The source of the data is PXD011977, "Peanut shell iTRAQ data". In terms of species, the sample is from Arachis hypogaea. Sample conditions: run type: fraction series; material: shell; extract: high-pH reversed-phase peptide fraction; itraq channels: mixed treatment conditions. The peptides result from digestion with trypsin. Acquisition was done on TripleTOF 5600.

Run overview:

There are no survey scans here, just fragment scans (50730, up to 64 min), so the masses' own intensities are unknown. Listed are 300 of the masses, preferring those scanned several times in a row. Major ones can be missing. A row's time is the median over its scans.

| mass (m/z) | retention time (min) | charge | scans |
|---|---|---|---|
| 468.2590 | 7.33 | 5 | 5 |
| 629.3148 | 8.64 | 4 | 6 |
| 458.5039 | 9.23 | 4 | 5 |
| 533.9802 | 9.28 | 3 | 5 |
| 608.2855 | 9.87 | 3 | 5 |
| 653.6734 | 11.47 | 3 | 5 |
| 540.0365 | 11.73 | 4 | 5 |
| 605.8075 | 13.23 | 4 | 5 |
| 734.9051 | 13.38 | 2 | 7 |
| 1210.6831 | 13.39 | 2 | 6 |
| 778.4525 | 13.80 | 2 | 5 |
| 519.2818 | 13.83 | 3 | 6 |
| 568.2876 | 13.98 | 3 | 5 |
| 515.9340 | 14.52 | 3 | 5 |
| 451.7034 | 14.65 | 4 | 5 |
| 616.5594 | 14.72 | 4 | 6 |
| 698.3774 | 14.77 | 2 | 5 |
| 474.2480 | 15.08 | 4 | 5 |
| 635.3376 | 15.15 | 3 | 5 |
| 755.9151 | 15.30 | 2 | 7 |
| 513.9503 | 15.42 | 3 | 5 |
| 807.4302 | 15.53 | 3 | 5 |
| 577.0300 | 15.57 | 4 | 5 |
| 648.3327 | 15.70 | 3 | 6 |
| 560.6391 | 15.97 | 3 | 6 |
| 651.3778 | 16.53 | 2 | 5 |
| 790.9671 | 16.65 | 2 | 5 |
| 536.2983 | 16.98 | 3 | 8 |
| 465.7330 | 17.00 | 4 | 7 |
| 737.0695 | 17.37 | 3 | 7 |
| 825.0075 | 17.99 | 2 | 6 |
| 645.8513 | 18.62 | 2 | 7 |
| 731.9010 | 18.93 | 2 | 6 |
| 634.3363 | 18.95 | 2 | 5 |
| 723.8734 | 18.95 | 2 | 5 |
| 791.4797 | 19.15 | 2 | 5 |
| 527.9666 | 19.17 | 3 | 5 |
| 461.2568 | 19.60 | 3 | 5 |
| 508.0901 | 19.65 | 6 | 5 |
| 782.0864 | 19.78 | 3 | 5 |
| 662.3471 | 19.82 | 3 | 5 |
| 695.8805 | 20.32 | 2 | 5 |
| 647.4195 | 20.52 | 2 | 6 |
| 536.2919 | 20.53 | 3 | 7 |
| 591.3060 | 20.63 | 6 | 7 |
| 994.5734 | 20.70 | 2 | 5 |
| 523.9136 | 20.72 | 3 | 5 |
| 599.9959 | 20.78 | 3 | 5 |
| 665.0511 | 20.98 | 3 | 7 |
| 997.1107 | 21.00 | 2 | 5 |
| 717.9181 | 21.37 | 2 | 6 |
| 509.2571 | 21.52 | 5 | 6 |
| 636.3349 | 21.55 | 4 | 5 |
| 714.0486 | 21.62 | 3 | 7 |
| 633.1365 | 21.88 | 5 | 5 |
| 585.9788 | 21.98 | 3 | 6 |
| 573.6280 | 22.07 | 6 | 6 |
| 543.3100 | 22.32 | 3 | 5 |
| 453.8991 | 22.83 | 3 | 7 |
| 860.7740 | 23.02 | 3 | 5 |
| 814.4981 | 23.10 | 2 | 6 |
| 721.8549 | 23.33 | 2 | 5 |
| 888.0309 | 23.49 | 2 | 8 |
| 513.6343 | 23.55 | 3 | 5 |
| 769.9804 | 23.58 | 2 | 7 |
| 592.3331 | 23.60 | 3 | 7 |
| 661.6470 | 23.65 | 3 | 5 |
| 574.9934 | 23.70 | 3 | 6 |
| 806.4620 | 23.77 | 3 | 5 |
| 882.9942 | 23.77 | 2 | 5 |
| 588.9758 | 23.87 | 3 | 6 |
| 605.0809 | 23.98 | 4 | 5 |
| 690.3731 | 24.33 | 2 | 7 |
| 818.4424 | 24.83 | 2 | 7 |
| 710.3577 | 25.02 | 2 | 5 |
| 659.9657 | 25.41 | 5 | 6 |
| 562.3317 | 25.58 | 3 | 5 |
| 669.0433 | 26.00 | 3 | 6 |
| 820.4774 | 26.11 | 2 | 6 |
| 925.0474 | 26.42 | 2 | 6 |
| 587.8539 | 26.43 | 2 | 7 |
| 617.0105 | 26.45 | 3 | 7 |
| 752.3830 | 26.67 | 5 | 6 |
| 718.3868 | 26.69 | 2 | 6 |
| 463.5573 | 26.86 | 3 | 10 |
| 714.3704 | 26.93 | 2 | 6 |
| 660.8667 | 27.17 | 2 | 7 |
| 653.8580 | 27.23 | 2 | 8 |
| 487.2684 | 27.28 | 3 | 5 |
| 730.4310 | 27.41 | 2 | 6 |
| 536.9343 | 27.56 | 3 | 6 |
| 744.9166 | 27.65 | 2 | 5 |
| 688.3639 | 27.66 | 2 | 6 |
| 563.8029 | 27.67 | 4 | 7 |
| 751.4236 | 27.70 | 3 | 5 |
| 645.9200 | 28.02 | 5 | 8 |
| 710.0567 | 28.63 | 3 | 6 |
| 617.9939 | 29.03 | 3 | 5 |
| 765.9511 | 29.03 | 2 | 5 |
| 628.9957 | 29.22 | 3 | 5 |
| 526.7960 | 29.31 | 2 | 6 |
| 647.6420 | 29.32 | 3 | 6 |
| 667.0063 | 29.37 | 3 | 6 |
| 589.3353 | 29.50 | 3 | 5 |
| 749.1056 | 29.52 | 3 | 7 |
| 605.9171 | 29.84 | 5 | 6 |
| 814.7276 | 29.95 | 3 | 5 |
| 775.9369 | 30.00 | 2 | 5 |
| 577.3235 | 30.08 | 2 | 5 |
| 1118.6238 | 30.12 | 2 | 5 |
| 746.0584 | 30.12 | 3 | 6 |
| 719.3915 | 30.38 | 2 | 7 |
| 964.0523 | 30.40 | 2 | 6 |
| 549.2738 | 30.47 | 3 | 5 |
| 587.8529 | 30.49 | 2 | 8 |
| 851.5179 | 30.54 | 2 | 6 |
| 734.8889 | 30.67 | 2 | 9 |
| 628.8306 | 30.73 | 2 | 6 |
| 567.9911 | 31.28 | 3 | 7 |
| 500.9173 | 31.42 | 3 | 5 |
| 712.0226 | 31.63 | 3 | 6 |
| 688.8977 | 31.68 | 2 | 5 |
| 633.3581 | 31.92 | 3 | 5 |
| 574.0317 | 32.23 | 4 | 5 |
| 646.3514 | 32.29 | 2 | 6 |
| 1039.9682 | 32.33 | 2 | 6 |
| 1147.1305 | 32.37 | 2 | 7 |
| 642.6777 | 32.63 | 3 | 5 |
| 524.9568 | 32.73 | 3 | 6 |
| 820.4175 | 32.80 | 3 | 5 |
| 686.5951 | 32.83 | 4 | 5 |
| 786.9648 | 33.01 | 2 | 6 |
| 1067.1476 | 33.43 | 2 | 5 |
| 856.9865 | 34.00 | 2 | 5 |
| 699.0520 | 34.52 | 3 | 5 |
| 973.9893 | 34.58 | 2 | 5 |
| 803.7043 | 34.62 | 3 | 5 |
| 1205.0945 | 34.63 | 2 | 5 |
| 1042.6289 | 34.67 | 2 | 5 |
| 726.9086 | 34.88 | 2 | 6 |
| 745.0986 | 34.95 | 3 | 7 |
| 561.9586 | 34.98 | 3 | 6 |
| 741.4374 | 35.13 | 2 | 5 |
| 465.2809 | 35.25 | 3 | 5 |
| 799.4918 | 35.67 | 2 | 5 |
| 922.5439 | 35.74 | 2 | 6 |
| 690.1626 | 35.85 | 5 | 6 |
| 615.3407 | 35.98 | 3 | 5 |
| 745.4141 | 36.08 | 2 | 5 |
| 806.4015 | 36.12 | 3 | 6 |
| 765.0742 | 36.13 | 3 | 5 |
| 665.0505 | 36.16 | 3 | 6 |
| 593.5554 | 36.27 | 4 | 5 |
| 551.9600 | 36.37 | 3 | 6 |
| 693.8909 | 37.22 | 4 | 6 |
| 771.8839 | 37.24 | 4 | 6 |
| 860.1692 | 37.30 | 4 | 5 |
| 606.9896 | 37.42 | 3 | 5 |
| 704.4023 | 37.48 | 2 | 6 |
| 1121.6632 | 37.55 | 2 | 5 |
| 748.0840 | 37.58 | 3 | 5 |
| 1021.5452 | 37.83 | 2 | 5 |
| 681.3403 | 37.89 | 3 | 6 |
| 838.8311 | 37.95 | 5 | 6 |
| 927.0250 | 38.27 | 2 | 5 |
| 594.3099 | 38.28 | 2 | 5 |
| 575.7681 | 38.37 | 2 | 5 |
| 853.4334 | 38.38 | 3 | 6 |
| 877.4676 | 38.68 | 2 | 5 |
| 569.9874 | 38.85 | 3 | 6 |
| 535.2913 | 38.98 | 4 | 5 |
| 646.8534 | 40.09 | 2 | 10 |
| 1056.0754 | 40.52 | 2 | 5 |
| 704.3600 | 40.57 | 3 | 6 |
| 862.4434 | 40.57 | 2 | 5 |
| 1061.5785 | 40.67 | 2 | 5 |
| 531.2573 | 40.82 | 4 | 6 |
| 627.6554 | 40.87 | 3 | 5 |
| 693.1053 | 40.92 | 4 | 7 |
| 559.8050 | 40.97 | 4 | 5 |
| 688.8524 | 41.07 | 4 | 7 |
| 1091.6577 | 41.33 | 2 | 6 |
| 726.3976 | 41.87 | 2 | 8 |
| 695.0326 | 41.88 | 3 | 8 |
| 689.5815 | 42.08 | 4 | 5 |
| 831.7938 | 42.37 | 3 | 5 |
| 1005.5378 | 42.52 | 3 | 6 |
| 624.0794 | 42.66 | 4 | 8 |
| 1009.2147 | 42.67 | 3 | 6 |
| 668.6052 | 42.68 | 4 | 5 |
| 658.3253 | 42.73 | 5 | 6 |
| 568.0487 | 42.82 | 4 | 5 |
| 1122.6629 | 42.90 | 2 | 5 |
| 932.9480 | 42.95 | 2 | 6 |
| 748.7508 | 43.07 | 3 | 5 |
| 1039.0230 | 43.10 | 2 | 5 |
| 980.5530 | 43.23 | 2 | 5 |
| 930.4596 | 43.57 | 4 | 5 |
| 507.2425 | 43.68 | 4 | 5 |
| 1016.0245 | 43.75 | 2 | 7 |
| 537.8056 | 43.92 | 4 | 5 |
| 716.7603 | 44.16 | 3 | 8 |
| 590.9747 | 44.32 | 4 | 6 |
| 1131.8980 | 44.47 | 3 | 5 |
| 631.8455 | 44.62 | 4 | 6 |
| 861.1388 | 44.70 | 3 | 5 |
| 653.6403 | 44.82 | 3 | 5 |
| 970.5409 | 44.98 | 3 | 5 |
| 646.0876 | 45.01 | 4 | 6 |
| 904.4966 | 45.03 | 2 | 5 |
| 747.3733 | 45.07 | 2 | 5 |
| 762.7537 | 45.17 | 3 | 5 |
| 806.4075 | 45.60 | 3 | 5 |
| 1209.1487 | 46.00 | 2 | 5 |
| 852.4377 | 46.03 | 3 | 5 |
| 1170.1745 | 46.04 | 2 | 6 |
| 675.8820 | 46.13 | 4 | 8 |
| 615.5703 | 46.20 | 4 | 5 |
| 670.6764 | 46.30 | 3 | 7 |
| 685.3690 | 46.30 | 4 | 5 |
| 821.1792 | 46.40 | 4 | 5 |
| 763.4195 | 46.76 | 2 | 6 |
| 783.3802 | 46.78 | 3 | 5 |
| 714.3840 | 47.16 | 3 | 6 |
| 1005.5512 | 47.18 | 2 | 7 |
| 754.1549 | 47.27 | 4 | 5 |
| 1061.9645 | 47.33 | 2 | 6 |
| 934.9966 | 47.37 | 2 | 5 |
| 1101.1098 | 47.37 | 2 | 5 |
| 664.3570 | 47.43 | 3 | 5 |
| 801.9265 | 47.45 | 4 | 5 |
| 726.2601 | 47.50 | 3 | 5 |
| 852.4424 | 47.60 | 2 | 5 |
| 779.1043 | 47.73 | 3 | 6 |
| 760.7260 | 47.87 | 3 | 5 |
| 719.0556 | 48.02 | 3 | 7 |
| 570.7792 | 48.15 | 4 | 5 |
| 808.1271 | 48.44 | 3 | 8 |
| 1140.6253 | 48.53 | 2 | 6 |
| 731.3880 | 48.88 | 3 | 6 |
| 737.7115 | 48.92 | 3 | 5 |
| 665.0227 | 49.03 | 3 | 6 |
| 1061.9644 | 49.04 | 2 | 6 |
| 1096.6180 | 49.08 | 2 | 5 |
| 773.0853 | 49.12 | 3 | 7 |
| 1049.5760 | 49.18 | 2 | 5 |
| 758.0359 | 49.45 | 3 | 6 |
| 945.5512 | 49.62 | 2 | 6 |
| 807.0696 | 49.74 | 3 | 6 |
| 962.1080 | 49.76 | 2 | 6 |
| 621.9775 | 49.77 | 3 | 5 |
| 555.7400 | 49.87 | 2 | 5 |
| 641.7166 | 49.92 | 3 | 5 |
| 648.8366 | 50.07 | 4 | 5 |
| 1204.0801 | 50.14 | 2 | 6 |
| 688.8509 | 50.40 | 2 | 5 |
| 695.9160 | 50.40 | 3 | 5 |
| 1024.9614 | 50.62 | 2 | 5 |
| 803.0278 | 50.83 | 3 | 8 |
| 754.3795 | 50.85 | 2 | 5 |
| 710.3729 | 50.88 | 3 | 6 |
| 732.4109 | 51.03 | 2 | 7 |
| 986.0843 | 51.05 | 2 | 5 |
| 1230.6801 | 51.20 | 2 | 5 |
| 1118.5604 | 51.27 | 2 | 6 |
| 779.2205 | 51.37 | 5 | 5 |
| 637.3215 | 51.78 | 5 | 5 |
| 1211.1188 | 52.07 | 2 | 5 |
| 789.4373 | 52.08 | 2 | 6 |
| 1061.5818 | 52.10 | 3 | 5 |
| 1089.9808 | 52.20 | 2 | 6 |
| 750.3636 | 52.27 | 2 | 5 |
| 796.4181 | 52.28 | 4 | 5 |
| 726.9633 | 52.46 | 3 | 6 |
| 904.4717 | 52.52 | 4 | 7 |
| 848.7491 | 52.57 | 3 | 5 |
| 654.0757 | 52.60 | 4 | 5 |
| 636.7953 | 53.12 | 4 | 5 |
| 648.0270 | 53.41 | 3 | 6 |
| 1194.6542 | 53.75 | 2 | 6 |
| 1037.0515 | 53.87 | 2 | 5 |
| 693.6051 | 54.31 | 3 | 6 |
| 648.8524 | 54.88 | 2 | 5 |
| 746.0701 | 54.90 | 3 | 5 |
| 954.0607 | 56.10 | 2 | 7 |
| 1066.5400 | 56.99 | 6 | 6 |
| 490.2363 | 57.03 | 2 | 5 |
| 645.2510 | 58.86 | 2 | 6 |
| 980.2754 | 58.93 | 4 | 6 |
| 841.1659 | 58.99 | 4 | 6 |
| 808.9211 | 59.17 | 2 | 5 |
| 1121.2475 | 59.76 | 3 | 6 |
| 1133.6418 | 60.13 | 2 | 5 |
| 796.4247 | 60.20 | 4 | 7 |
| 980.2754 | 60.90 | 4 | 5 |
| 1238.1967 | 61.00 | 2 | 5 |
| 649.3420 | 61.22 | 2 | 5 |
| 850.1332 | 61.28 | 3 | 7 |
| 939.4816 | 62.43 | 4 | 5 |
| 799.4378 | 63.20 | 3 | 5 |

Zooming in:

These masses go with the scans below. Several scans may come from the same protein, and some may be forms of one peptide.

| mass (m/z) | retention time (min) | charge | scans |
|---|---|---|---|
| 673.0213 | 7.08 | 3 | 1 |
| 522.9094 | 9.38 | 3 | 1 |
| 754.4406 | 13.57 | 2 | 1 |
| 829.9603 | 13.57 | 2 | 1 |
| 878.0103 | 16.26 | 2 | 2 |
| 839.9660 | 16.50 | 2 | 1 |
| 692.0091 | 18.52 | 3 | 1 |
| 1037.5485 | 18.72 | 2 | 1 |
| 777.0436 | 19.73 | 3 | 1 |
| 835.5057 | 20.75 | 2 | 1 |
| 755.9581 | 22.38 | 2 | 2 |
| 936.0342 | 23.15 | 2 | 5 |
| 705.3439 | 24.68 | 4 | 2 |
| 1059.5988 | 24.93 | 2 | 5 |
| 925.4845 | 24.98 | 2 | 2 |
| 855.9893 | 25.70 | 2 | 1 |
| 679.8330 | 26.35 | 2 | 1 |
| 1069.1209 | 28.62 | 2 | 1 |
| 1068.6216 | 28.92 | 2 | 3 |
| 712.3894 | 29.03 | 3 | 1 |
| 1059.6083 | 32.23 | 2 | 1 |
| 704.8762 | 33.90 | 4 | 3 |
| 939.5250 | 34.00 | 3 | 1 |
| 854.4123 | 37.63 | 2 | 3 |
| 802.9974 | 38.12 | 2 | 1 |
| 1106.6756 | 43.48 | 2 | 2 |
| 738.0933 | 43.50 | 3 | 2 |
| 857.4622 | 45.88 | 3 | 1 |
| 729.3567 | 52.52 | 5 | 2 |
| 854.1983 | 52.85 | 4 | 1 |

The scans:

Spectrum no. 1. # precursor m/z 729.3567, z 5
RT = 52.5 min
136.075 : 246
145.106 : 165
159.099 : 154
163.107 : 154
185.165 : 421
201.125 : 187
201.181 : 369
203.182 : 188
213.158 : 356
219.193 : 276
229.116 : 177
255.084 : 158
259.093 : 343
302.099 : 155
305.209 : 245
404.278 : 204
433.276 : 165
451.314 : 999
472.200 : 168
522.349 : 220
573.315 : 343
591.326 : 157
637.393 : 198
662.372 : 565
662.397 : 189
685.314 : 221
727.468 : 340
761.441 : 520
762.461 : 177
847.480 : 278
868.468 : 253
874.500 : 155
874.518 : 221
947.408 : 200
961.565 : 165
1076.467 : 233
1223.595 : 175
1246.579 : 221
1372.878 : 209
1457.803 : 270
Candidate sequences:
1. [+304.2054]-AGASAVLVADDIDENLITMDTPEEDGSSAK[+304.2054] - probable
Protein: EGF-like domain-containing protein (Ahy_A09g042227, A0A445BF67)
Marked peaks:
  305.209 intact tag
  433.276 b2
  451.314 y1
  472.200 internal IDEN
  522.349 y2
  573.315 b4-18
  591.326 b4
  662.372 b5
  761.441 b6
  868.468 y6
  874.518 b7
  1223.595 y9

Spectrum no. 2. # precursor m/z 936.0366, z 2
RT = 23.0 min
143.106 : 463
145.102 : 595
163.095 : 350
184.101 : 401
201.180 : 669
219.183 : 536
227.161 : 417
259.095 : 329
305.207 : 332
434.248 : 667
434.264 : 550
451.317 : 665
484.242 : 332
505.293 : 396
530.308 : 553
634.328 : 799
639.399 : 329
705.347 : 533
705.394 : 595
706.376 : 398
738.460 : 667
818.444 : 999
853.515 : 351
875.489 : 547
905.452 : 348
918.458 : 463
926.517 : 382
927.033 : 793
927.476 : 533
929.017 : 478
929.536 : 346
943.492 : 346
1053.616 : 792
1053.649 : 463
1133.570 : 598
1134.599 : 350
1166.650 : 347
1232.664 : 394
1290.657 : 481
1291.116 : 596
Candidate sequences:
1. [+304.2054]-EAEAISLDVTSK[+304.2054] - secure
Protein: Protein TIC110 (Ahy_B07g087254, A0A444YBN6)
Marked peaks:
  434.248 b1
  451.317 y1
  505.293 b2
  634.328 b3
  639.399 y3
  738.460 y4
  818.444 b5
  927.033 precursor-18(2+)
  1053.616 y7
  1232.664 b9

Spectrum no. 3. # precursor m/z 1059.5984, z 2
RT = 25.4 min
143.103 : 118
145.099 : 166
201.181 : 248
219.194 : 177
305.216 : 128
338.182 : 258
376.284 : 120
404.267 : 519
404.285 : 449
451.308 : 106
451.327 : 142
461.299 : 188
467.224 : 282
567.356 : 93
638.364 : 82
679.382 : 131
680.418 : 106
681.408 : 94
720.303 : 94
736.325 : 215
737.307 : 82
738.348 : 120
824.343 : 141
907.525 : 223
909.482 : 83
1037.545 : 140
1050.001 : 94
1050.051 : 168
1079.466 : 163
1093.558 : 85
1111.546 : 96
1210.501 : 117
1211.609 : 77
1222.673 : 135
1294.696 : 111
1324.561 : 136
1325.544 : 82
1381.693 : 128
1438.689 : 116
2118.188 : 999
Candidate sequences:
1. [+304.2054]-VYAEEGSAVLDSAAK[+304.2054] - probable
Protein: Leucine aminopeptidase (Ahy_B09g099503, A0A444XUU8)
Marked peaks:
  376.284 a1
  404.285 b1
  451.327 y1
  638.364 b3
  680.418 y4
  1093.558 b8-18
  1111.546 b8
  1222.673 y10

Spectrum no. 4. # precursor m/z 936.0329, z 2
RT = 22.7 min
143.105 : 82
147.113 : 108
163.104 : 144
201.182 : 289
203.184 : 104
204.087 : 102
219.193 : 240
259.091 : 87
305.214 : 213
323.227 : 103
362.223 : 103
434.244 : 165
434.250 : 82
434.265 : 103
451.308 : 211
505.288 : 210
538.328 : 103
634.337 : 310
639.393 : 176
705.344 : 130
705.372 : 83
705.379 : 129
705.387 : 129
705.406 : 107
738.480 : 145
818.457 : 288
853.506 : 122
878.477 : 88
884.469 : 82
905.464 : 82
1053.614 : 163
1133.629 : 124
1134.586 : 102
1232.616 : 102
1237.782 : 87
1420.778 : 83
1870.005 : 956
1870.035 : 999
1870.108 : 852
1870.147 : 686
The same precursor as scan 2 and at about the same time. Recurring here: scan 2's b1, b2, b3, b5, y3 and y7.
Candidate sequences:
1. [+304.2054]-EAEAISLDVTSK[+304.2054] - secure
Protein: Protein TIC110 (Ahy_B07g087254, A0A444YBN6)
Marked peaks:
  305.214 intact tag
  434.250 b1
  505.288 b2
  634.337 b3
  639.393 y3
  705.372 b4
  738.480 y4
  818.457 b5
  853.506 y5
  1053.614 y7
  1420.778 y11-17

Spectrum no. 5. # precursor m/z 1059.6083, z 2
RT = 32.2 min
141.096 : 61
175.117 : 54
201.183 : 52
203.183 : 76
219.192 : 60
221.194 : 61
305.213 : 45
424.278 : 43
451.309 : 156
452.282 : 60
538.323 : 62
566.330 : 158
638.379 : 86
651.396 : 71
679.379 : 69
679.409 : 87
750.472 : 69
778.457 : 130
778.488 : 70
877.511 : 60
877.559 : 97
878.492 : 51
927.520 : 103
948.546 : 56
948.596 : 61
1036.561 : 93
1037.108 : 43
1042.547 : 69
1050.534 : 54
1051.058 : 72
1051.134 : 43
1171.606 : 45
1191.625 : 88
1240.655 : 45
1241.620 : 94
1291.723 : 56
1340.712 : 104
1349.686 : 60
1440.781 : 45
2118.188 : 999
Candidate sequences:
1. [+304.2054]-FNLVVAQDGTGNFK[+304.2054] - secure
Protein: Pectinesterase (Ahy_B06g080590, A0A444YIK7)
Marked peaks:
  305.213 intact tag
  424.278 a1
  452.282 b1
  538.323 a2
  566.330 b2
  679.409 b3
  778.488 b4
  877.559 b5
  927.520 y6
  948.596 b6
  1042.547 y7
  1241.620 y9
  1340.712 y10
  2118.188 precursor

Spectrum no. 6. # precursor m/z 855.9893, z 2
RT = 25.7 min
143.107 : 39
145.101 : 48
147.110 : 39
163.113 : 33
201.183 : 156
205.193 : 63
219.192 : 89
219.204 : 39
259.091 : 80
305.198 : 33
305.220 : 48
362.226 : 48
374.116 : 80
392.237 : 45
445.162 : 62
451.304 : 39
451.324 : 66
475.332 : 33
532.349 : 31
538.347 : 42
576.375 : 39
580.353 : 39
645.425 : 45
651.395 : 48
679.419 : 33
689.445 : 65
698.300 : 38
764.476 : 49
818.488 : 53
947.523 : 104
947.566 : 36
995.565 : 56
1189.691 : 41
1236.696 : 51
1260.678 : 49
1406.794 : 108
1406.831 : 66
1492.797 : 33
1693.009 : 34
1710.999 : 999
Candidate sequences:
1. [+304.2054]-GLTLEEIEAK[+304.2054] - secure
Protein: Major facilitator superfamily (MFS) profile domain-containing protein (Ahy_A03g016135, A0A445E2E2)
Marked peaks:
  362.226 b1
  451.324 y1
  651.395 y3
  689.445 b4
  764.476 y4
  818.488 b5
  947.523 b6
  1236.696 y8
  1260.678 b9
  1710.999 precursor

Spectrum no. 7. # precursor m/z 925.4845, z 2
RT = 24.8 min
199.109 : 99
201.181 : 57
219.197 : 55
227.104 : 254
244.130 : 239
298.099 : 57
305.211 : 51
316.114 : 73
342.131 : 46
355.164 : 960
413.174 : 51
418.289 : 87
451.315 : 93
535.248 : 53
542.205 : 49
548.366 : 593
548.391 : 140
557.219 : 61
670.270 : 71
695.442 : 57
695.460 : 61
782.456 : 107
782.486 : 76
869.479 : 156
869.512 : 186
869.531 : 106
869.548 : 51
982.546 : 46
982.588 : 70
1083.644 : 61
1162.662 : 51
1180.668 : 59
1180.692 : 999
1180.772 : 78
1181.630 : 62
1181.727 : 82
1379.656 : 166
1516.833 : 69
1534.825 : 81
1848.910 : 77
Candidate sequences:
1. [+42.0106]-ASDPEQPTLSSFPK[+304.2054] - secure
Protein: Major facilitator superfamily (MFS) profile domain-containing protein (Ahy_A03g016135, A0A445E2E2)
Marked peaks:
  199.109 internal PT
  227.104 internal PE
  298.099 b3-18
  305.211 intact tag
  316.114 b3
  342.131 internal DPE
  355.164 internal PEQ
  413.174 b4
  451.315 y1
  542.205 b5
  548.366 y2
  670.270 b6
  695.442 y3
  782.486 y4
  869.512 y5
  982.588 y6
  1083.644 y7
  1162.662 y8-18
  1180.692 y8
  1516.833 y11-18
  1534.825 y11

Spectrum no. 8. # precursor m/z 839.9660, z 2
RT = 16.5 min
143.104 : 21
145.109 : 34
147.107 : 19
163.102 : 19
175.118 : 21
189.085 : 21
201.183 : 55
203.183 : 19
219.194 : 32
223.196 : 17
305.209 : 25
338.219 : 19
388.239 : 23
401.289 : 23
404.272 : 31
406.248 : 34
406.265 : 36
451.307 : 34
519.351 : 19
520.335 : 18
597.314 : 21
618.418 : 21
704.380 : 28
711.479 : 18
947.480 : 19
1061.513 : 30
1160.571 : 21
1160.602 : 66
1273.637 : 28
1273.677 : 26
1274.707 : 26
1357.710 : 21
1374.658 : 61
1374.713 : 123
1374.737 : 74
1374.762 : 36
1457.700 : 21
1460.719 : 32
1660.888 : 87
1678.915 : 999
Candidate sequences:
1. [+304.2054]-TIVNNESSEIIR - secure
Protein: GST C-terminal domain-containing protein (Ahy_B04g070758, A0A444ZJ26)
Marked peaks:
  175.118 y1
  401.289 y3
  406.265 b1
  519.351 b2
  618.418 b3
  704.380 y6
  947.480 y8
  1061.513 y9
  1160.602 y10
  1273.677 y11
  1374.713 b10-17

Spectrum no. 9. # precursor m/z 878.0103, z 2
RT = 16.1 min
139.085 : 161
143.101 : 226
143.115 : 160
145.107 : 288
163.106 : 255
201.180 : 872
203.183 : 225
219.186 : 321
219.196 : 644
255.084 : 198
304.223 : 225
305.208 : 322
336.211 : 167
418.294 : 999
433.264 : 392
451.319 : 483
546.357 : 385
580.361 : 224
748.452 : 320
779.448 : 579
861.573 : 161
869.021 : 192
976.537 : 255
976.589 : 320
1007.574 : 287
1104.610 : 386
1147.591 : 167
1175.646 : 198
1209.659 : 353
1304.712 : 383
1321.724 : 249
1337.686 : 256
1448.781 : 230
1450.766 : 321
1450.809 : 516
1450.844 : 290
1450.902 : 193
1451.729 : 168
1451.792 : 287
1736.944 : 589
Candidate sequences:
1. [+304.2054]-LQTTIDQAEK[+304.2054] - secure
Protein: Uncharacterized protein (Ahy_B07g086242, A0A444Y998)
Marked peaks:
  418.294 b1
  451.319 y1
  546.357 b2
  580.361 y2
  748.452 b4
  779.448 y4
  1007.574 y6
  1104.610 b7
  1175.646 b8
  1209.659 y8
  1304.712 b9

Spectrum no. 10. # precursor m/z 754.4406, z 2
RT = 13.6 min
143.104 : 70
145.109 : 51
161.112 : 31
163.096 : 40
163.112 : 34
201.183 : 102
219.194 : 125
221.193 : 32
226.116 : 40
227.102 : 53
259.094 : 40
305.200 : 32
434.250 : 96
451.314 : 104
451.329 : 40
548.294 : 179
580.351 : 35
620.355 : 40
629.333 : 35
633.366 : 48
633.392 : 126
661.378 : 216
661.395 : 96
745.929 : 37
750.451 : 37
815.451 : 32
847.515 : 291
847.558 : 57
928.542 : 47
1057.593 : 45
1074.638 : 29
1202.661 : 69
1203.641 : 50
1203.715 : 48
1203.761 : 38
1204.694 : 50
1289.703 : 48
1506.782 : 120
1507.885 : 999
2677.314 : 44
Candidate sequences:
1. [+304.2054]-ENIPGIEK[+304.2054] - secure
Protein: Leucine aminopeptidase (Ahy_B09g099503, A0A444XUU8)
Marked peaks:
  434.250 b1
  451.314 y1
  548.294 b2
  580.351 y2
  633.392 a3
  661.378 b3
  745.929 precursor-17(2+)
  750.451 y4
  815.451 b5
  847.515 y5
  928.542 b6
  1074.638 y7
  1507.885 precursor

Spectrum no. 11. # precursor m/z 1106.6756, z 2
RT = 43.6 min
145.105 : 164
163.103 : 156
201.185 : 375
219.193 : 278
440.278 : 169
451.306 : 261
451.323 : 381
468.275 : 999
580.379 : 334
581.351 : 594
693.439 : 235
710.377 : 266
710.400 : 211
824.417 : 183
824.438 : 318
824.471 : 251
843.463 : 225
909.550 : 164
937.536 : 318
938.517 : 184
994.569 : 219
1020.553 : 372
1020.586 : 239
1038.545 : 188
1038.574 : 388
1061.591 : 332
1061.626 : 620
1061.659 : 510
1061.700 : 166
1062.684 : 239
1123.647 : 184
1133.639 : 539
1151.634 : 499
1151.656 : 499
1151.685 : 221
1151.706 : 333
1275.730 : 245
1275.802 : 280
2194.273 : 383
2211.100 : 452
Candidate sequences:
1. [+304.2054]-YIENITIPSALIEK[+304.2054] - secure
Protein: EGF-like domain-containing protein (Ahy_A09g042227, A0A445BF67)
Marked peaks:
  440.278 a1
  451.323 y1
  468.275 b1
  581.351 b2
  693.439 y3
  710.400 b3
  824.438 b4
  937.536 b5
  1020.553 b6-18
  1038.574 b6
  1061.659 y7
  1133.639 b7-18
  1151.656 b7
  1275.802 y9

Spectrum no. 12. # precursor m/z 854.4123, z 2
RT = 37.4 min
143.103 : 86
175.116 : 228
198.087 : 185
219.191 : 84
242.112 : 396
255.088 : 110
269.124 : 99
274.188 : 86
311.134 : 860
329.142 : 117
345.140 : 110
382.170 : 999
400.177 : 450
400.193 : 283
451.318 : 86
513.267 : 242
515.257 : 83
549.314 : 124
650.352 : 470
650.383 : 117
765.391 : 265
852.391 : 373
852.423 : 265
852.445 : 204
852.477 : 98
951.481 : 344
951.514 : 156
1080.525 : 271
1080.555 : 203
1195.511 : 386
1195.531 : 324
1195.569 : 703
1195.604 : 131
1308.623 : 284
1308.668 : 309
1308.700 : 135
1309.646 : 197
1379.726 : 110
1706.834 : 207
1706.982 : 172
Candidate sequences:
1. [+42.0106]-AQSAIDEVSDTGAFVR - secure
Protein: GST C-terminal domain-containing protein (Ahy_B04g070758, A0A444ZJ26)
Marked peaks:
  175.116 y1
  242.112 b2
  274.188 y2
  311.134 b3-18
  329.142 b3
  345.140 internal DTGA
  382.170 b4-18
  400.177 b4
  513.267 b5
  549.314 y5
  650.352 y6
  765.391 y7
  852.423 y8
  951.481 y9
  1080.525 y10
  1195.569 y11
  1308.623 y12

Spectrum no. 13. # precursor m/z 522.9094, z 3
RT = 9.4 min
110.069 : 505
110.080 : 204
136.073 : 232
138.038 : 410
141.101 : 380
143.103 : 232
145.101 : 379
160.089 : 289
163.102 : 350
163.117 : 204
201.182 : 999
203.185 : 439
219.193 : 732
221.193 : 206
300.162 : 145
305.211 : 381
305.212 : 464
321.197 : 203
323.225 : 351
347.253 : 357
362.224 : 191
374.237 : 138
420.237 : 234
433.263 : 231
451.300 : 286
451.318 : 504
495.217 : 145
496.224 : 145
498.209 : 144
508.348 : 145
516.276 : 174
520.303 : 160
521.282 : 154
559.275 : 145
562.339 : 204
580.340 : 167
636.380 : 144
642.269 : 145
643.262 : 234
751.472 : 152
Candidate sequences: no peptide assigned

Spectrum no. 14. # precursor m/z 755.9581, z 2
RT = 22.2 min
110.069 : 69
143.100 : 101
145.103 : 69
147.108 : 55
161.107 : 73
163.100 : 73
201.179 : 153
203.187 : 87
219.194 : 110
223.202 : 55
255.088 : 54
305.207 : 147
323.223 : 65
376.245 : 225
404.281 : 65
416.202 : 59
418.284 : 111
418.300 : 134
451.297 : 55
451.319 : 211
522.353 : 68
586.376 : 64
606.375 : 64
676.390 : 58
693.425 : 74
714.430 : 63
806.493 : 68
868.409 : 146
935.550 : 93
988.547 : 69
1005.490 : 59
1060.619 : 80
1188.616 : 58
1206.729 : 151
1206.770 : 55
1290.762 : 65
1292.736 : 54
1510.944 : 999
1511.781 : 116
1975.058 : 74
Candidate sequences:
1. [+304.2054]-LTSVLQNK[+304.2054] - secure
Protein: Alanine--tRNA ligase (Ahy_A03g016492, A0A445E3E5)
Marked peaks:
  418.300 b1
  451.319 y1
  606.375 b3
  676.390 y3-17
  693.425 y3
  806.493 y4
  1060.619 b7
  1510.944 precursor

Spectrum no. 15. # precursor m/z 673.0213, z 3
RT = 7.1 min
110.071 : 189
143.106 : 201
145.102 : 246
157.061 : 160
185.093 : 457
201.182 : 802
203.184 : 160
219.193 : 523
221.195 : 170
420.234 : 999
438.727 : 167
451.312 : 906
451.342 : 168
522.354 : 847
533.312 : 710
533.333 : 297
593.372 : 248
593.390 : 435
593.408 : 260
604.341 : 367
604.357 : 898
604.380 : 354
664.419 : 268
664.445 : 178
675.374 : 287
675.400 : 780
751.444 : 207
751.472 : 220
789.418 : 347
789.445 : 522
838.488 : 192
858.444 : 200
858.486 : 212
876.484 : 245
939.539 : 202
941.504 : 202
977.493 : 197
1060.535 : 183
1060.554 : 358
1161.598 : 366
Candidate sequences:
1. [+304.2054]-DLAANSTTTSSAAAK[+304.2054] - secure
Protein: PSP proline-rich domain-containing protein (Ahy_B10g101019, A0A444WYE0)
Marked peaks:
  420.234 b1
  451.312 y1
  522.354 y2
  533.333 b2
  593.390 y3
  604.357 b3
  664.419 y4
  675.400 b4
  751.472 y5
  789.445 b5
  838.488 y6
  876.484 b6
  939.539 y7
  1060.554 b8-18
  1161.598 b9-18

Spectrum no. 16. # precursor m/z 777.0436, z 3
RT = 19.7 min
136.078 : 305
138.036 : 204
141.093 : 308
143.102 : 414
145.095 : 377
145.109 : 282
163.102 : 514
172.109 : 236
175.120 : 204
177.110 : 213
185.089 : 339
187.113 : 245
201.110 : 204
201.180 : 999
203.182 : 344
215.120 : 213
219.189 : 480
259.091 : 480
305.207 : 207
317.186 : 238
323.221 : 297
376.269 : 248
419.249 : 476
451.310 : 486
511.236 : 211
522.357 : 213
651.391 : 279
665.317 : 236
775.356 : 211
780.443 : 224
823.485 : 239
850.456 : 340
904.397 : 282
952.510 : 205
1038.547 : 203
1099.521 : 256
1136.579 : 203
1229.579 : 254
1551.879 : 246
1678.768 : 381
Candidate sequences:
1. [+304.2054]-NMDRDYFMTAEEAK[+304.2054] - secure
Protein: ATP-dependent Clp protease proteolytic subunit (Ahy_A03g016283, A0A445E2R1)
Marked peaks:
  136.078 immonium Y
  419.249 b1
  451.310 y1
  522.357 y2
  651.391 y3
  665.317 b3
  775.356 b10(2+)
  780.443 y4
  904.397 b12(2+)
  952.510 y6
  1099.521 b6
  1229.579 b7-17
  1678.768 b11

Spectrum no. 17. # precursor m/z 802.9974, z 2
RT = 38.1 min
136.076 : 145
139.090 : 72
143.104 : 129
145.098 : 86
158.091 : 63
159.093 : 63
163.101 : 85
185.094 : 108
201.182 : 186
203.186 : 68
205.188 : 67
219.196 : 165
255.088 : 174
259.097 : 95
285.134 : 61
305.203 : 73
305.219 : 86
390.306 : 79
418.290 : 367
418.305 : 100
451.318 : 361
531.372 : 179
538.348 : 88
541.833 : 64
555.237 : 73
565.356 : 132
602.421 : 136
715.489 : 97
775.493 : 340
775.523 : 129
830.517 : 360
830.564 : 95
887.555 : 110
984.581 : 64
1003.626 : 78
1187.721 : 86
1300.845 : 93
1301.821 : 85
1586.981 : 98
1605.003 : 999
Candidate sequences:
1. [+304.2054]-LIALDPLNK[+304.2054] - secure
Protein: FAD-binding PCMH-type domain-containing protein (Ahy_A02g007784, A0A445EDF0)
Marked peaks:
  390.306 a1
  418.290 b1
  451.318 y1
  531.372 b2
  565.356 y2
  602.421 b3
  715.489 b4
  775.493 y4
  830.517 b5
  1003.626 y6
  1187.721 y8
  1605.003 precursor

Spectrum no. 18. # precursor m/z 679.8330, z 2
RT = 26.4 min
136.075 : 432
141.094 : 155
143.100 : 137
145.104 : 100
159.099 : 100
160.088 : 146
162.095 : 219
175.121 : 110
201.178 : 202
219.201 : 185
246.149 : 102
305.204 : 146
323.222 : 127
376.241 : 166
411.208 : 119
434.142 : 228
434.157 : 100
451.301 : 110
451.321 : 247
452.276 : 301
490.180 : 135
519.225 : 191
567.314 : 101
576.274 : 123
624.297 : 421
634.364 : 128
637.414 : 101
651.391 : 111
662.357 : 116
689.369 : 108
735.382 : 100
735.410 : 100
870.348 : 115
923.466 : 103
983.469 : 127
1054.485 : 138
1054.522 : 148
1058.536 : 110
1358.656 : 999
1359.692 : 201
Candidate sequences:
1. [+304.2054]-AIMDMGFNR - probable
Protein: ATP-dependent RNA helicase (Ahy_A10g047963, A0A445B3Y5)
Marked peaks:
  175.121 y1
  624.297 y5
  735.410 b4
  870.348 y7
  923.466 b6
  983.469 y8

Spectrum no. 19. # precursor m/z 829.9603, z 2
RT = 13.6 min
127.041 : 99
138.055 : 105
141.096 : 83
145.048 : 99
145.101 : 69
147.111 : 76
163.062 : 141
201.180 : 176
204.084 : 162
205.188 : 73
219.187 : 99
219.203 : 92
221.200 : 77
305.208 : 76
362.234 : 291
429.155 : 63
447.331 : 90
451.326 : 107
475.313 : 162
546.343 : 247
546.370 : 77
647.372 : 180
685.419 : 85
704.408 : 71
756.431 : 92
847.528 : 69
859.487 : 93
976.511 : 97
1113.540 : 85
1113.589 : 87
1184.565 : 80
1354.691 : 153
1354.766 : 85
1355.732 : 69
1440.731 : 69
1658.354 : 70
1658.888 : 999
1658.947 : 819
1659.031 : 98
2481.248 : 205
Candidate sequences:
1. [+304.2054]-GIAPTDDSFK[+304.2054] - secure
Protein: Alanine--tRNA ligase (Ahy_A03g016492, A0A445E3E5)
Marked peaks:
  362.234 b1
  447.331 a2
  451.326 y1
  475.313 b2
  685.419 y3
  859.487 b6
  1113.589 y7

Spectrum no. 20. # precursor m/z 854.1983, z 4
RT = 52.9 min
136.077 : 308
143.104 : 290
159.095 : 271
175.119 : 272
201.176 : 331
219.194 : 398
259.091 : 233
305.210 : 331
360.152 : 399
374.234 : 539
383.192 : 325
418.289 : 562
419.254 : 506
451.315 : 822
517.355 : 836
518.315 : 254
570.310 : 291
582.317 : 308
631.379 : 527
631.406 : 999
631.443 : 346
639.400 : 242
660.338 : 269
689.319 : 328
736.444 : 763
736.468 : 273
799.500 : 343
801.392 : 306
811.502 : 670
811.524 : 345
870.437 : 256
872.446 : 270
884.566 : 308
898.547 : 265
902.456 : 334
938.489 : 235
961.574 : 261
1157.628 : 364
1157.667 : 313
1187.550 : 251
Candidate sequences:
1. [+304.2054]-NVIPGVESGIMSSVPFDSLELSDPTSK[+304.2054] - probable
Protein: a variant or close relative of ATP-dependent RNA helicase (Ahy_A10g047963, A0A445B3Y5)
Marked peaks:
  305.210 intact tag
  360.152 internal PFD
  383.192 internal PGVE
  419.254 b1
  451.315 y1
  518.315 b2
  582.317 y8-17(2+)
  631.406 b3
  639.400 y3
  736.444 y4
  870.437 y13(2+)
  884.566 b6
  938.489 y6
  1157.628 b9

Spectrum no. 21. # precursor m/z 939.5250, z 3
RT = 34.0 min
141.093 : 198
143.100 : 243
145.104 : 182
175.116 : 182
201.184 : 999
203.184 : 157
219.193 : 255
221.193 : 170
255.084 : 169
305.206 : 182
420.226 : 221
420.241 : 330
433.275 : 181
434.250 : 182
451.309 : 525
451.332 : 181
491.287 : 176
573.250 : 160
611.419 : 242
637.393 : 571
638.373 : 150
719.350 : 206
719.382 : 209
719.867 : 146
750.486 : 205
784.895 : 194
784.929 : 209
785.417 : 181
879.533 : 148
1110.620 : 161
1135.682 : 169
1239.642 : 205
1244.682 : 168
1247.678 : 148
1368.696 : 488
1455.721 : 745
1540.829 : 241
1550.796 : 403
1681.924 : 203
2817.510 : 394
Candidate sequences:
1. [+304.2054]-DK[+304.2054]EEEESLLGQAEIWK[+304.2054] - secure
Protein: O-methyltransferase domain-containing protein (Ahy_B08g093550, A0A444Y6D7)
Marked peaks:
  420.241 b1
  491.287 b3(2+)
  637.393 y2
  719.382 b7-18(2+)
  719.867 b7-17(2+)
  750.486 y3
  784.929 b8(2+)
  879.533 y4
  1110.620 b4
  1368.696 b6
  1455.721 b7
  1550.796 b8-18
  1681.924 b9

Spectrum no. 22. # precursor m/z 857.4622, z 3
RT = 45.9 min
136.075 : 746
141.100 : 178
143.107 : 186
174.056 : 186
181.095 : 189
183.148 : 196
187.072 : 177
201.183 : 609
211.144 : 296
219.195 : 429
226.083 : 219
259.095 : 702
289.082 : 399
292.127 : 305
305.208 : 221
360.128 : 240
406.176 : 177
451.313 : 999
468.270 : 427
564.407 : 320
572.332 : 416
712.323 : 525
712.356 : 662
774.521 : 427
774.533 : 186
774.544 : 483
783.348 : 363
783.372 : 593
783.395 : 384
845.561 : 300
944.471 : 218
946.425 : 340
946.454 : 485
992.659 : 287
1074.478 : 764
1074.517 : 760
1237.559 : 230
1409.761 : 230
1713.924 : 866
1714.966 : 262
Candidate sequences:
1. [+304.2054]-YEDAYQYQNVFAPLIK[+304.2054] - secure
Protein: Uncharacterized protein (Ahy_Scaffold1g107042, A0A444WU83)
Marked peaks:
  136.075 immonium Y
  406.176 internal YQN
  451.313 y1
  468.270 b1
  564.407 y2
  712.356 b3
  774.544 y4
  783.372 b4
  845.561 y5
  946.454 b5
  992.659 y6
  1074.517 b6
  1237.559 b7

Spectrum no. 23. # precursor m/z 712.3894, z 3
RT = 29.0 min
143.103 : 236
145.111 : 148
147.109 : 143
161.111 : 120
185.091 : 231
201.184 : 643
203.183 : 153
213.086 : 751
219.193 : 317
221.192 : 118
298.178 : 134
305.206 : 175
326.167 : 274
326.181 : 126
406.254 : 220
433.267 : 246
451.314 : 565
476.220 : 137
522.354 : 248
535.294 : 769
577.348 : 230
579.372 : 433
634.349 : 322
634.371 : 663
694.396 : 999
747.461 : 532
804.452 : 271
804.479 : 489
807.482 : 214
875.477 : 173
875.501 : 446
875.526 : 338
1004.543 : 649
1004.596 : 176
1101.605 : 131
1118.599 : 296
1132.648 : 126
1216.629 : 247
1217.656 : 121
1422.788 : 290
Candidate sequences:
1. [+304.2054]-TEVLGAEPDLLNGAK[+304.2054] - secure
Protein: GST C-terminal domain-containing protein (Ahy_B04g070758, A0A444ZJ26)
Marked peaks:
  185.091 internal PD-28
  213.086 internal PD
  406.254 b1
  451.314 y1
  522.354 y2
  535.294 b2
  579.372 y3
  634.371 b3
  747.461 b4
  804.479 b5
  875.526 b6
  1004.543 b7
  1101.605 b8
  1216.629 b9

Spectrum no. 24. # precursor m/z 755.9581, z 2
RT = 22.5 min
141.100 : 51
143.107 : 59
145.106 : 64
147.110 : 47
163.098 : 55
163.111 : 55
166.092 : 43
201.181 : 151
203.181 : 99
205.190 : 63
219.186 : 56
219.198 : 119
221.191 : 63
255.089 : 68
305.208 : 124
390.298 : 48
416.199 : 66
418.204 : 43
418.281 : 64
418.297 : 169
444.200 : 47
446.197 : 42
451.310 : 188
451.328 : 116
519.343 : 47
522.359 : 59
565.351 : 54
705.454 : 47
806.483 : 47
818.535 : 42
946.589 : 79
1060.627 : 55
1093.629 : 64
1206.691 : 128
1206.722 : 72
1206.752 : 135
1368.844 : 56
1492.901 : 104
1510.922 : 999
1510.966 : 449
Same precursor as scan 14 and at about the same time. Recurring here: that scan's b1, b7 and y1.
Candidate sequences:
1. [+304.2054]-LTSVLQNK[+304.2054] - secure
Protein: Alanine--tRNA ligase (Ahy_A03g016492, A0A445E3E5)
Marked peaks:
  390.298 a1
  418.297 b1
  451.310 y1
  519.343 b2
  565.351 y2
  705.454 b4
  818.535 b5
  946.589 b6
  1060.627 b7

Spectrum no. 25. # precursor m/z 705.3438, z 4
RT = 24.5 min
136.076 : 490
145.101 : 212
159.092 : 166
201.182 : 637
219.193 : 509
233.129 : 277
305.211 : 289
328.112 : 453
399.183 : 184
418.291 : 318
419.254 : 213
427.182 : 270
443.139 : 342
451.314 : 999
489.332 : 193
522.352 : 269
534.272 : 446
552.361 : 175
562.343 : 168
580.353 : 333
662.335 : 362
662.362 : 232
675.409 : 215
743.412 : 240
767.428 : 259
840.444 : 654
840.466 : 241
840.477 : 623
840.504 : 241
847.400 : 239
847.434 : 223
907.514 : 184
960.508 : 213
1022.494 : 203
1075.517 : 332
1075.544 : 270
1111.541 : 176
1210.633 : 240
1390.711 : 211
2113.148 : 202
Candidate sequences:
1. [+304.2054]-NN[+0.9840]QQGIDPDDVYSQVPYEK[+304.2054] - probable
2. [+304.2054]-N[+0.9840]NQQGIDPDDVYSQVPYEK[+304.2054] - outside chance
The doubt is over which residue is modified.
Protein: Leucine aminopeptidase (Ahy_B09g099503, A0A444XUU8)
Marked peaks (first sequence):
  136.076 immonium Y
  305.211 intact tag
  328.112 internal DPD
  419.254 b1
  427.182 internal PDDV
  443.139 internal DPDD
  451.314 y1
  534.272 b2
  562.343 y2-18
  580.353 y2
  662.335 b3
  743.412 y3
  840.477 y4
  847.434 b5
  960.508 b6
  1075.544 b7

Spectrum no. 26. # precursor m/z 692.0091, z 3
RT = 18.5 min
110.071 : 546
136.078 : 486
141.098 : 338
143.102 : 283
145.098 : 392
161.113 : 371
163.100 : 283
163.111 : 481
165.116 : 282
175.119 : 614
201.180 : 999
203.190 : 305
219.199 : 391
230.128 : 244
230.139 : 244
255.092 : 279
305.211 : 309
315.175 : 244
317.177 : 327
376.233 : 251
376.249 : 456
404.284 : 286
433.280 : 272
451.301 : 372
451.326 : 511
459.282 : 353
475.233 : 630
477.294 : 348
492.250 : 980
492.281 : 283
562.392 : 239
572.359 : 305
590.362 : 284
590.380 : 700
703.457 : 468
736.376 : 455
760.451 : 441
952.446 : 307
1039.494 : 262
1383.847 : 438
Candidate sequences:
1. [+304.2054]-ATLIGSSTSSC[+57.0215]NVPGYR - probable
Protein: Pollen Ole e 1 allergen and extensin family protein (Ahy_A06g029639, A0A445CTZ8)
Marked peaks:
  136.078 immonium Y
  175.119 y1
  305.211 intact tag
  376.249 b1
  459.282 b2-18
  475.233 y4-17
  477.294 b2
  492.250 y4
  562.392 a3
  590.380 b3
  703.457 b4
  952.446 y8

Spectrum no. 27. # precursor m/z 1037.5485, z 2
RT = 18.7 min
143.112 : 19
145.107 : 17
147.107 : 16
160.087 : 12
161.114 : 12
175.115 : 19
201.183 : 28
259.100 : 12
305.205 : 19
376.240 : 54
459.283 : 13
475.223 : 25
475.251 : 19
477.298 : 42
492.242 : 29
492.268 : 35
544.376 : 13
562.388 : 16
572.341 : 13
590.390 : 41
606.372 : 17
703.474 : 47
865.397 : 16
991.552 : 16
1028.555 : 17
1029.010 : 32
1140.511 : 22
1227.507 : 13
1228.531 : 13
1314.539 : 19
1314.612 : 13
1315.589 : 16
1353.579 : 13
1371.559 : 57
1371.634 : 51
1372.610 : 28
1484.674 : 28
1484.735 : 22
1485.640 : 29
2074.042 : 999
The same neutral mass as scan 26, at another charge and at about the same time. Shared peaks include that scan's b2, b3 and b4.
Candidate sequences:
1. [+304.2054]-ATLIGSSTSSC[+57.0215]NVPGYR - probable
Protein: Pollen Ole e 1 allergen and extensin family protein (Ahy_A06g029639, A0A445CTZ8)
Marked peaks:
  459.283 b2-18
  475.223 y4-17
  477.298 b2
  562.388 a3
  590.390 b3
  703.474 b4
  865.397 y7
  1029.010 precursor-17(2+)
  1140.511 y10
  1353.579 y13-18
  1484.674 y14

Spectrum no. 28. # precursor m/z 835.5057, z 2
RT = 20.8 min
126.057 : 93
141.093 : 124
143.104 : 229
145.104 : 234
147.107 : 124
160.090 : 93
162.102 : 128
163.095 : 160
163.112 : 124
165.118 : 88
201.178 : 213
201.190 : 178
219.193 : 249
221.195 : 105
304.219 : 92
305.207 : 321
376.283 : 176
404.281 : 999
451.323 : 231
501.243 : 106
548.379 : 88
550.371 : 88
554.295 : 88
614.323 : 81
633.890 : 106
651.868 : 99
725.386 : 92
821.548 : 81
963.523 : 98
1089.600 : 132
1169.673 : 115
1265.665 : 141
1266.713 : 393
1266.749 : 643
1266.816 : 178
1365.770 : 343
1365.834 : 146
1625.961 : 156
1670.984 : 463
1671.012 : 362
Candidate sequences:
1. [+304.2054]-VPFGAQITTK[+304.2054] - probable
Protein: Protein TIC110 (Ahy_B07g087254, A0A444YBN6)
Marked peaks:
  376.283 a1
  404.281 b1
  451.323 y1
  501.243 internal PFGAQ
  1169.673 y8
  1266.749 y9

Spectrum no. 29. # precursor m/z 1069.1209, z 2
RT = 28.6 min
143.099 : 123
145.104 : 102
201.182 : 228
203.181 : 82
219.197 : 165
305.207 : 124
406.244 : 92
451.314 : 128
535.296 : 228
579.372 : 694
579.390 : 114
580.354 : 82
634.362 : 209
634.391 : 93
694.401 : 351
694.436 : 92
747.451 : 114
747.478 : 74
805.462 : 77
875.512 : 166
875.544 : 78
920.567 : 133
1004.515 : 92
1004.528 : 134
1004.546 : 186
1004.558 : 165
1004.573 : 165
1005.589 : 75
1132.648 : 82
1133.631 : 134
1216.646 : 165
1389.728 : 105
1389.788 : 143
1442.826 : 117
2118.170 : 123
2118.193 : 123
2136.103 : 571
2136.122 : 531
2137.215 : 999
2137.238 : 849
Candidate sequences:
1. [+304.2054]-TEVLGAEPDLLN[+0.9840]GAK[+304.2054] picked at isotope +1 - probable
Protein: GST C-terminal domain-containing protein (Ahy_B04g070758, A0A444ZJ26)
Marked peaks:
  451.314 y1
  535.296 b2
  579.372 y3
  634.362 b3
  694.401 y4
  747.451 b4
  875.512 b6
  920.567 y6
  1004.558 b7
  1132.648 y8
  1216.646 b9
  1389.728 y11
  1442.826 b11

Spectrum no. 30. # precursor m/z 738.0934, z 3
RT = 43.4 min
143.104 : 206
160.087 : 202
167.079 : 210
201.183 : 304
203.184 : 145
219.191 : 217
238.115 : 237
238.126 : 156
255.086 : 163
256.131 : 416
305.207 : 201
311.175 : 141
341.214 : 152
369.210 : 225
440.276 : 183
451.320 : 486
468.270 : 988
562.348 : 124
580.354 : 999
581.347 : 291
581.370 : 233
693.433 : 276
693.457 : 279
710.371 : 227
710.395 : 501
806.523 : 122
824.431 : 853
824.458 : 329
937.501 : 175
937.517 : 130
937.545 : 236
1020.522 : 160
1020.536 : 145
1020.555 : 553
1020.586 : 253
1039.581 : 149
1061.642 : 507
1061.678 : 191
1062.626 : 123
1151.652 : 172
The same neutral mass as scan 11, at another charge and at about the same time. The peaks in common include scan 11's b1, b2, b3, b5, b7, y1, y3 and y7.
Candidate sequences:
1. [+304.2054]-YIENITIPSALIEK[+304.2054] - secure
Protein: EGF-like domain-containing protein (Ahy_A09g042227, A0A445BF67)
Marked peaks:
  369.210 internal IPSA
  440.276 a1
  451.320 y1
  468.270 b1
  562.348 y2-18
  580.354 y2
  581.347 b2
  693.433 y3
  710.395 b3
  806.523 y4
  824.458 b4
  937.517 b5
  1020.555 b6-18
  1061.642 y7
  1151.652 b7

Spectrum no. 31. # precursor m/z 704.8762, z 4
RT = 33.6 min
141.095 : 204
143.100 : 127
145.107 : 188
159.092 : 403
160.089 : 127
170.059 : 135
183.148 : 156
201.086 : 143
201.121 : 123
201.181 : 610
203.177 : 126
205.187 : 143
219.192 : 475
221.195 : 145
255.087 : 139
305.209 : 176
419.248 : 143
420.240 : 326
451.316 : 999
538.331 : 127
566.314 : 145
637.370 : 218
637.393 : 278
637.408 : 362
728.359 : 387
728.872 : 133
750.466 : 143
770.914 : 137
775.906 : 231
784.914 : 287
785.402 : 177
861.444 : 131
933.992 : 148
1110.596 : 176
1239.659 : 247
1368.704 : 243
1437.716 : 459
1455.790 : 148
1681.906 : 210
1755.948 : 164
The same neutral mass as scan 21, at another charge and at about the same time. Shared peaks include that scan's b1, b6, b8(2+), b9 and y2.
Candidate sequences:
1. [+304.2054]-DK[+304.2054]EEEESLLGQAEIWK[+304.2054] - secure
Protein: O-methyltransferase domain-containing protein (Ahy_B08g093550, A0A444Y6D7)
Marked peaks:
  159.092 immonium W
  201.086 internal AE
  201.121 internal SL
  305.209 intact tag
  420.240 b1
  451.316 y1
  637.393 y2
  775.906 b8-18(2+)
  784.914 b8(2+)
  861.444 b10-17(2+)
  933.992 b11(2+)
  1239.659 b5
  1368.704 b6
  1437.716 b7-18
  1681.906 b9

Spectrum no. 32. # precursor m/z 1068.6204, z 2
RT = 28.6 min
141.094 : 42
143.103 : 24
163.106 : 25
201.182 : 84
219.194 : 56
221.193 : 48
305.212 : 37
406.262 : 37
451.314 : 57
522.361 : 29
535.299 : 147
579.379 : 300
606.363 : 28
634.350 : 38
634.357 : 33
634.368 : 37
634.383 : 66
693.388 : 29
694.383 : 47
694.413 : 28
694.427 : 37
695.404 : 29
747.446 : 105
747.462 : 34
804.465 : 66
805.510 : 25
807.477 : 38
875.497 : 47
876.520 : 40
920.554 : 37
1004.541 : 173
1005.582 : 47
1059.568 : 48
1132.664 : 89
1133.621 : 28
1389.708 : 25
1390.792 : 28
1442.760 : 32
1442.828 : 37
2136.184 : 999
Relative to scan 23, the neutral mass is about 1.08 Da heavier. The peaks in common include scan 23's b2, b3, b4, b5, b7, y1, y2 and y3.
Candidate sequences:
1. [+304.2054]-TEVLGAEPDLLN[+0.9840]GAK[+304.2054] - probable
Protein: GST C-terminal domain-containing protein (Ahy_B04g070758, A0A444ZJ26)
Marked peaks:
  305.212 intact tag
  406.262 b1
  451.314 y1
  522.361 y2
  535.299 b2
  579.379 y3
  634.368 b3
  694.413 y4
  747.462 b4
  804.465 b5
  807.477 y5
  875.497 b6
  920.554 y6
  1004.541 b7
  1132.664 y8
  1442.828 b11
  2136.184 precursor

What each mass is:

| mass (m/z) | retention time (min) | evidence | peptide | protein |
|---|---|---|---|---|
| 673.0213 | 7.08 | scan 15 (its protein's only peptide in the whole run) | [+304.2054]-DLAANSTTTSSAAAK[+304.2054] | PSP proline-rich domain-containing protein (A0A444WYE0) (rests on one peptide) |
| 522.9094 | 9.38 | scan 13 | unassigned | - |
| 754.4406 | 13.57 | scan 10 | [+304.2054]-ENIPGIEK[+304.2054] | Leucine aminopeptidase (A0A444XUU8) |
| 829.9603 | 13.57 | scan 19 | [+304.2054]-GIAPTDDSFK[+304.2054] | Alanine--tRNA ligase (A0A445E3E5) |
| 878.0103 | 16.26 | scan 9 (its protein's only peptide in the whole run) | [+304.2054]-LQTTIDQAEK[+304.2054] | Uncharacterized protein (A0A444Y998) (rests on one peptide) |
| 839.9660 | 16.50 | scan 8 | [+304.2054]-TIVNNESSEIIR | GST C-terminal domain-containing protein (A0A444ZJ26) |
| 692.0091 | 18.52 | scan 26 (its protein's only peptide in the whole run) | [+304.2054]-ATLIGSSTSSC[+57.0215]NVPGYR | Pollen Ole e 1 allergen and extensin family protein (A0A445CTZ8) (rests on one peptide) |
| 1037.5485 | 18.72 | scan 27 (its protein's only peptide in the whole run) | [+304.2054]-ATLIGSSTSSC[+57.0215]NVPGYR | Pollen Ole e 1 allergen and extensin family protein (A0A445CTZ8) (rests on one peptide) |
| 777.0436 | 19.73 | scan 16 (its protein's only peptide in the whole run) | [+304.2054]-NMDRDYFMTAEEAK[+304.2054] | ATP-dependent Clp protease proteolytic subunit (A0A445E2R1) (rests on one peptide) |
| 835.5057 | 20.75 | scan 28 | [+304.2054]-VPFGAQITTK[+304.2054] | Protein TIC110 (A0A444YBN6) |
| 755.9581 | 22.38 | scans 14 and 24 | [+304.2054]-LTSVLQNK[+304.2054] | Alanine--tRNA ligase (A0A445E3E5) |
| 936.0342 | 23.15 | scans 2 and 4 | [+304.2054]-EAEAISLDVTSK[+304.2054] | Protein TIC110 (A0A444YBN6) |
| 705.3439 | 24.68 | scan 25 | [+304.2054]-NN[+0.9840]QQGIDPDDVYSQVPYEK[+304.2054] (site uncertain) | Leucine aminopeptidase (A0A444XUU8) |
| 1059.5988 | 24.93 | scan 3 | [+304.2054]-VYAEEGSAVLDSAAK[+304.2054] | Leucine aminopeptidase (A0A444XUU8) |
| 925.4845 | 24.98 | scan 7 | [+42.0106]-ASDPEQPTLSSFPK[+304.2054] | Major facilitator superfamily (MFS) profile domain-containing protein (A0A445E2E2) |
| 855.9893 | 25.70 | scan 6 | [+304.2054]-GLTLEEIEAK[+304.2054] | Major facilitator superfamily (MFS) profile domain-containing protein (A0A445E2E2) |
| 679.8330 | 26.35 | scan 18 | [+304.2054]-AIMDMGFNR | ATP-dependent RNA helicase (A0A445B3Y5) |
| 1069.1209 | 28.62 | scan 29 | [+304.2054]-TEVLGAEPDLLN[+0.9840]GAK[+304.2054] picked at isotope +1 | GST C-terminal domain-containing protein (A0A444ZJ26) |
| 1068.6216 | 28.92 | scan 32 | [+304.2054]-TEVLGAEPDLLN[+0.9840]GAK[+304.2054] | GST C-terminal domain-containing protein (A0A444ZJ26) |
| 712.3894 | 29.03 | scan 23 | [+304.2054]-TEVLGAEPDLLNGAK[+304.2054] | GST C-terminal domain-containing protein (A0A444ZJ26) |
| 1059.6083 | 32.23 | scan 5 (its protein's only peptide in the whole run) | [+304.2054]-FNLVVAQDGTGNFK[+304.2054] | Pectinesterase (A0A444YIK7) (rests on one peptide) |
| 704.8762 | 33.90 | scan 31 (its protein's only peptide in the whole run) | [+304.2054]-DK[+304.2054]EEEESLLGQAEIWK[+304.2054] | O-methyltransferase domain-containing protein (A0A444Y6D7) (rests on one peptide) |
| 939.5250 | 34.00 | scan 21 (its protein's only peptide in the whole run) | [+304.2054]-DK[+304.2054]EEEESLLGQAEIWK[+304.2054] | O-methyltransferase domain-containing protein (A0A444Y6D7) (rests on one peptide) |
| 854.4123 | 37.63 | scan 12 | [+42.0106]-AQSAIDEVSDTGAFVR | GST C-terminal domain-containing protein (A0A444ZJ26) |
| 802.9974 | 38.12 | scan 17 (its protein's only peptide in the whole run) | [+304.2054]-LIALDPLNK[+304.2054] | FAD-binding PCMH-type domain-containing protein (A0A445EDF0) (rests on one peptide) |
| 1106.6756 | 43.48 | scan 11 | [+304.2054]-YIENITIPSALIEK[+304.2054] | EGF-like domain-containing protein (A0A445BF67) |
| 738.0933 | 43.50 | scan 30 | [+304.2054]-YIENITIPSALIEK[+304.2054] | EGF-like domain-containing protein (A0A445BF67) |
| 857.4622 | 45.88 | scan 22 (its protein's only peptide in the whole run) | [+304.2054]-YEDAYQYQNVFAPLIK[+304.2054] | Uncharacterized protein (A0A444WU83) (rests on one peptide) |
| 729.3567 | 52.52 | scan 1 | [+304.2054]-AGASAVLVADDIDENLITMDTPEEDGSSAK[+304.2054] | EGF-like domain-containing protein (A0A445BF67) |
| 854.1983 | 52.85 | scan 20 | [+304.2054]-NVIPGVESGIMSSVPFDSLELSDPTSK[+304.2054] | a variant or close relative of ATP-dependent RNA helicase (A0A445B3Y5) |

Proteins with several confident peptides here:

- Scans 1, 11 and 30: 2 peptides of EGF-like domain-containing protein (Ahy_A09g042227, A0A445BF67). These scans cover residues 117-160 of its 652 residues.
- Scans 2, 4 and 28: 2 peptides of Protein TIC110 (Ahy_B07g087254, A0A444YBN6). These scans cover residues 514-525 and 789-798 of its 1067 residues.
- Scans 3, 10 and 25: 3 peptides of Leucine aminopeptidase (Ahy_B09g099503, A0A444XUU8). These scans cover residues 226-240, 375-393 and 437-444 of its 609 residues.
- Scans 6 and 7: 2 peptides of Major facilitator superfamily (MFS) profile domain-containing protein (Ahy_A03g016135, A0A445E2E2). These scans cover residues 2-15 and 490-499 of its 501 residues.
- Scans 8, 12, 23, 29 and 32: 3 peptides of GST C-terminal domain-containing protein (Ahy_B04g070758, A0A444ZJ26). These scans cover residues 2-17, 96-110 and 139-150 of its 325 residues.
- Scans 14, 19 and 24: 2 peptides of Alanine--tRNA ligase (Ahy_A03g016492, A0A445E3E5). These scans cover residues 304-311 and 534-543 of its 1003 residues.
- Scans 18 and 20: 2 peptides of ATP-dependent RNA helicase (Ahy_A10g047963, A0A445B3Y5) or of its close relatives.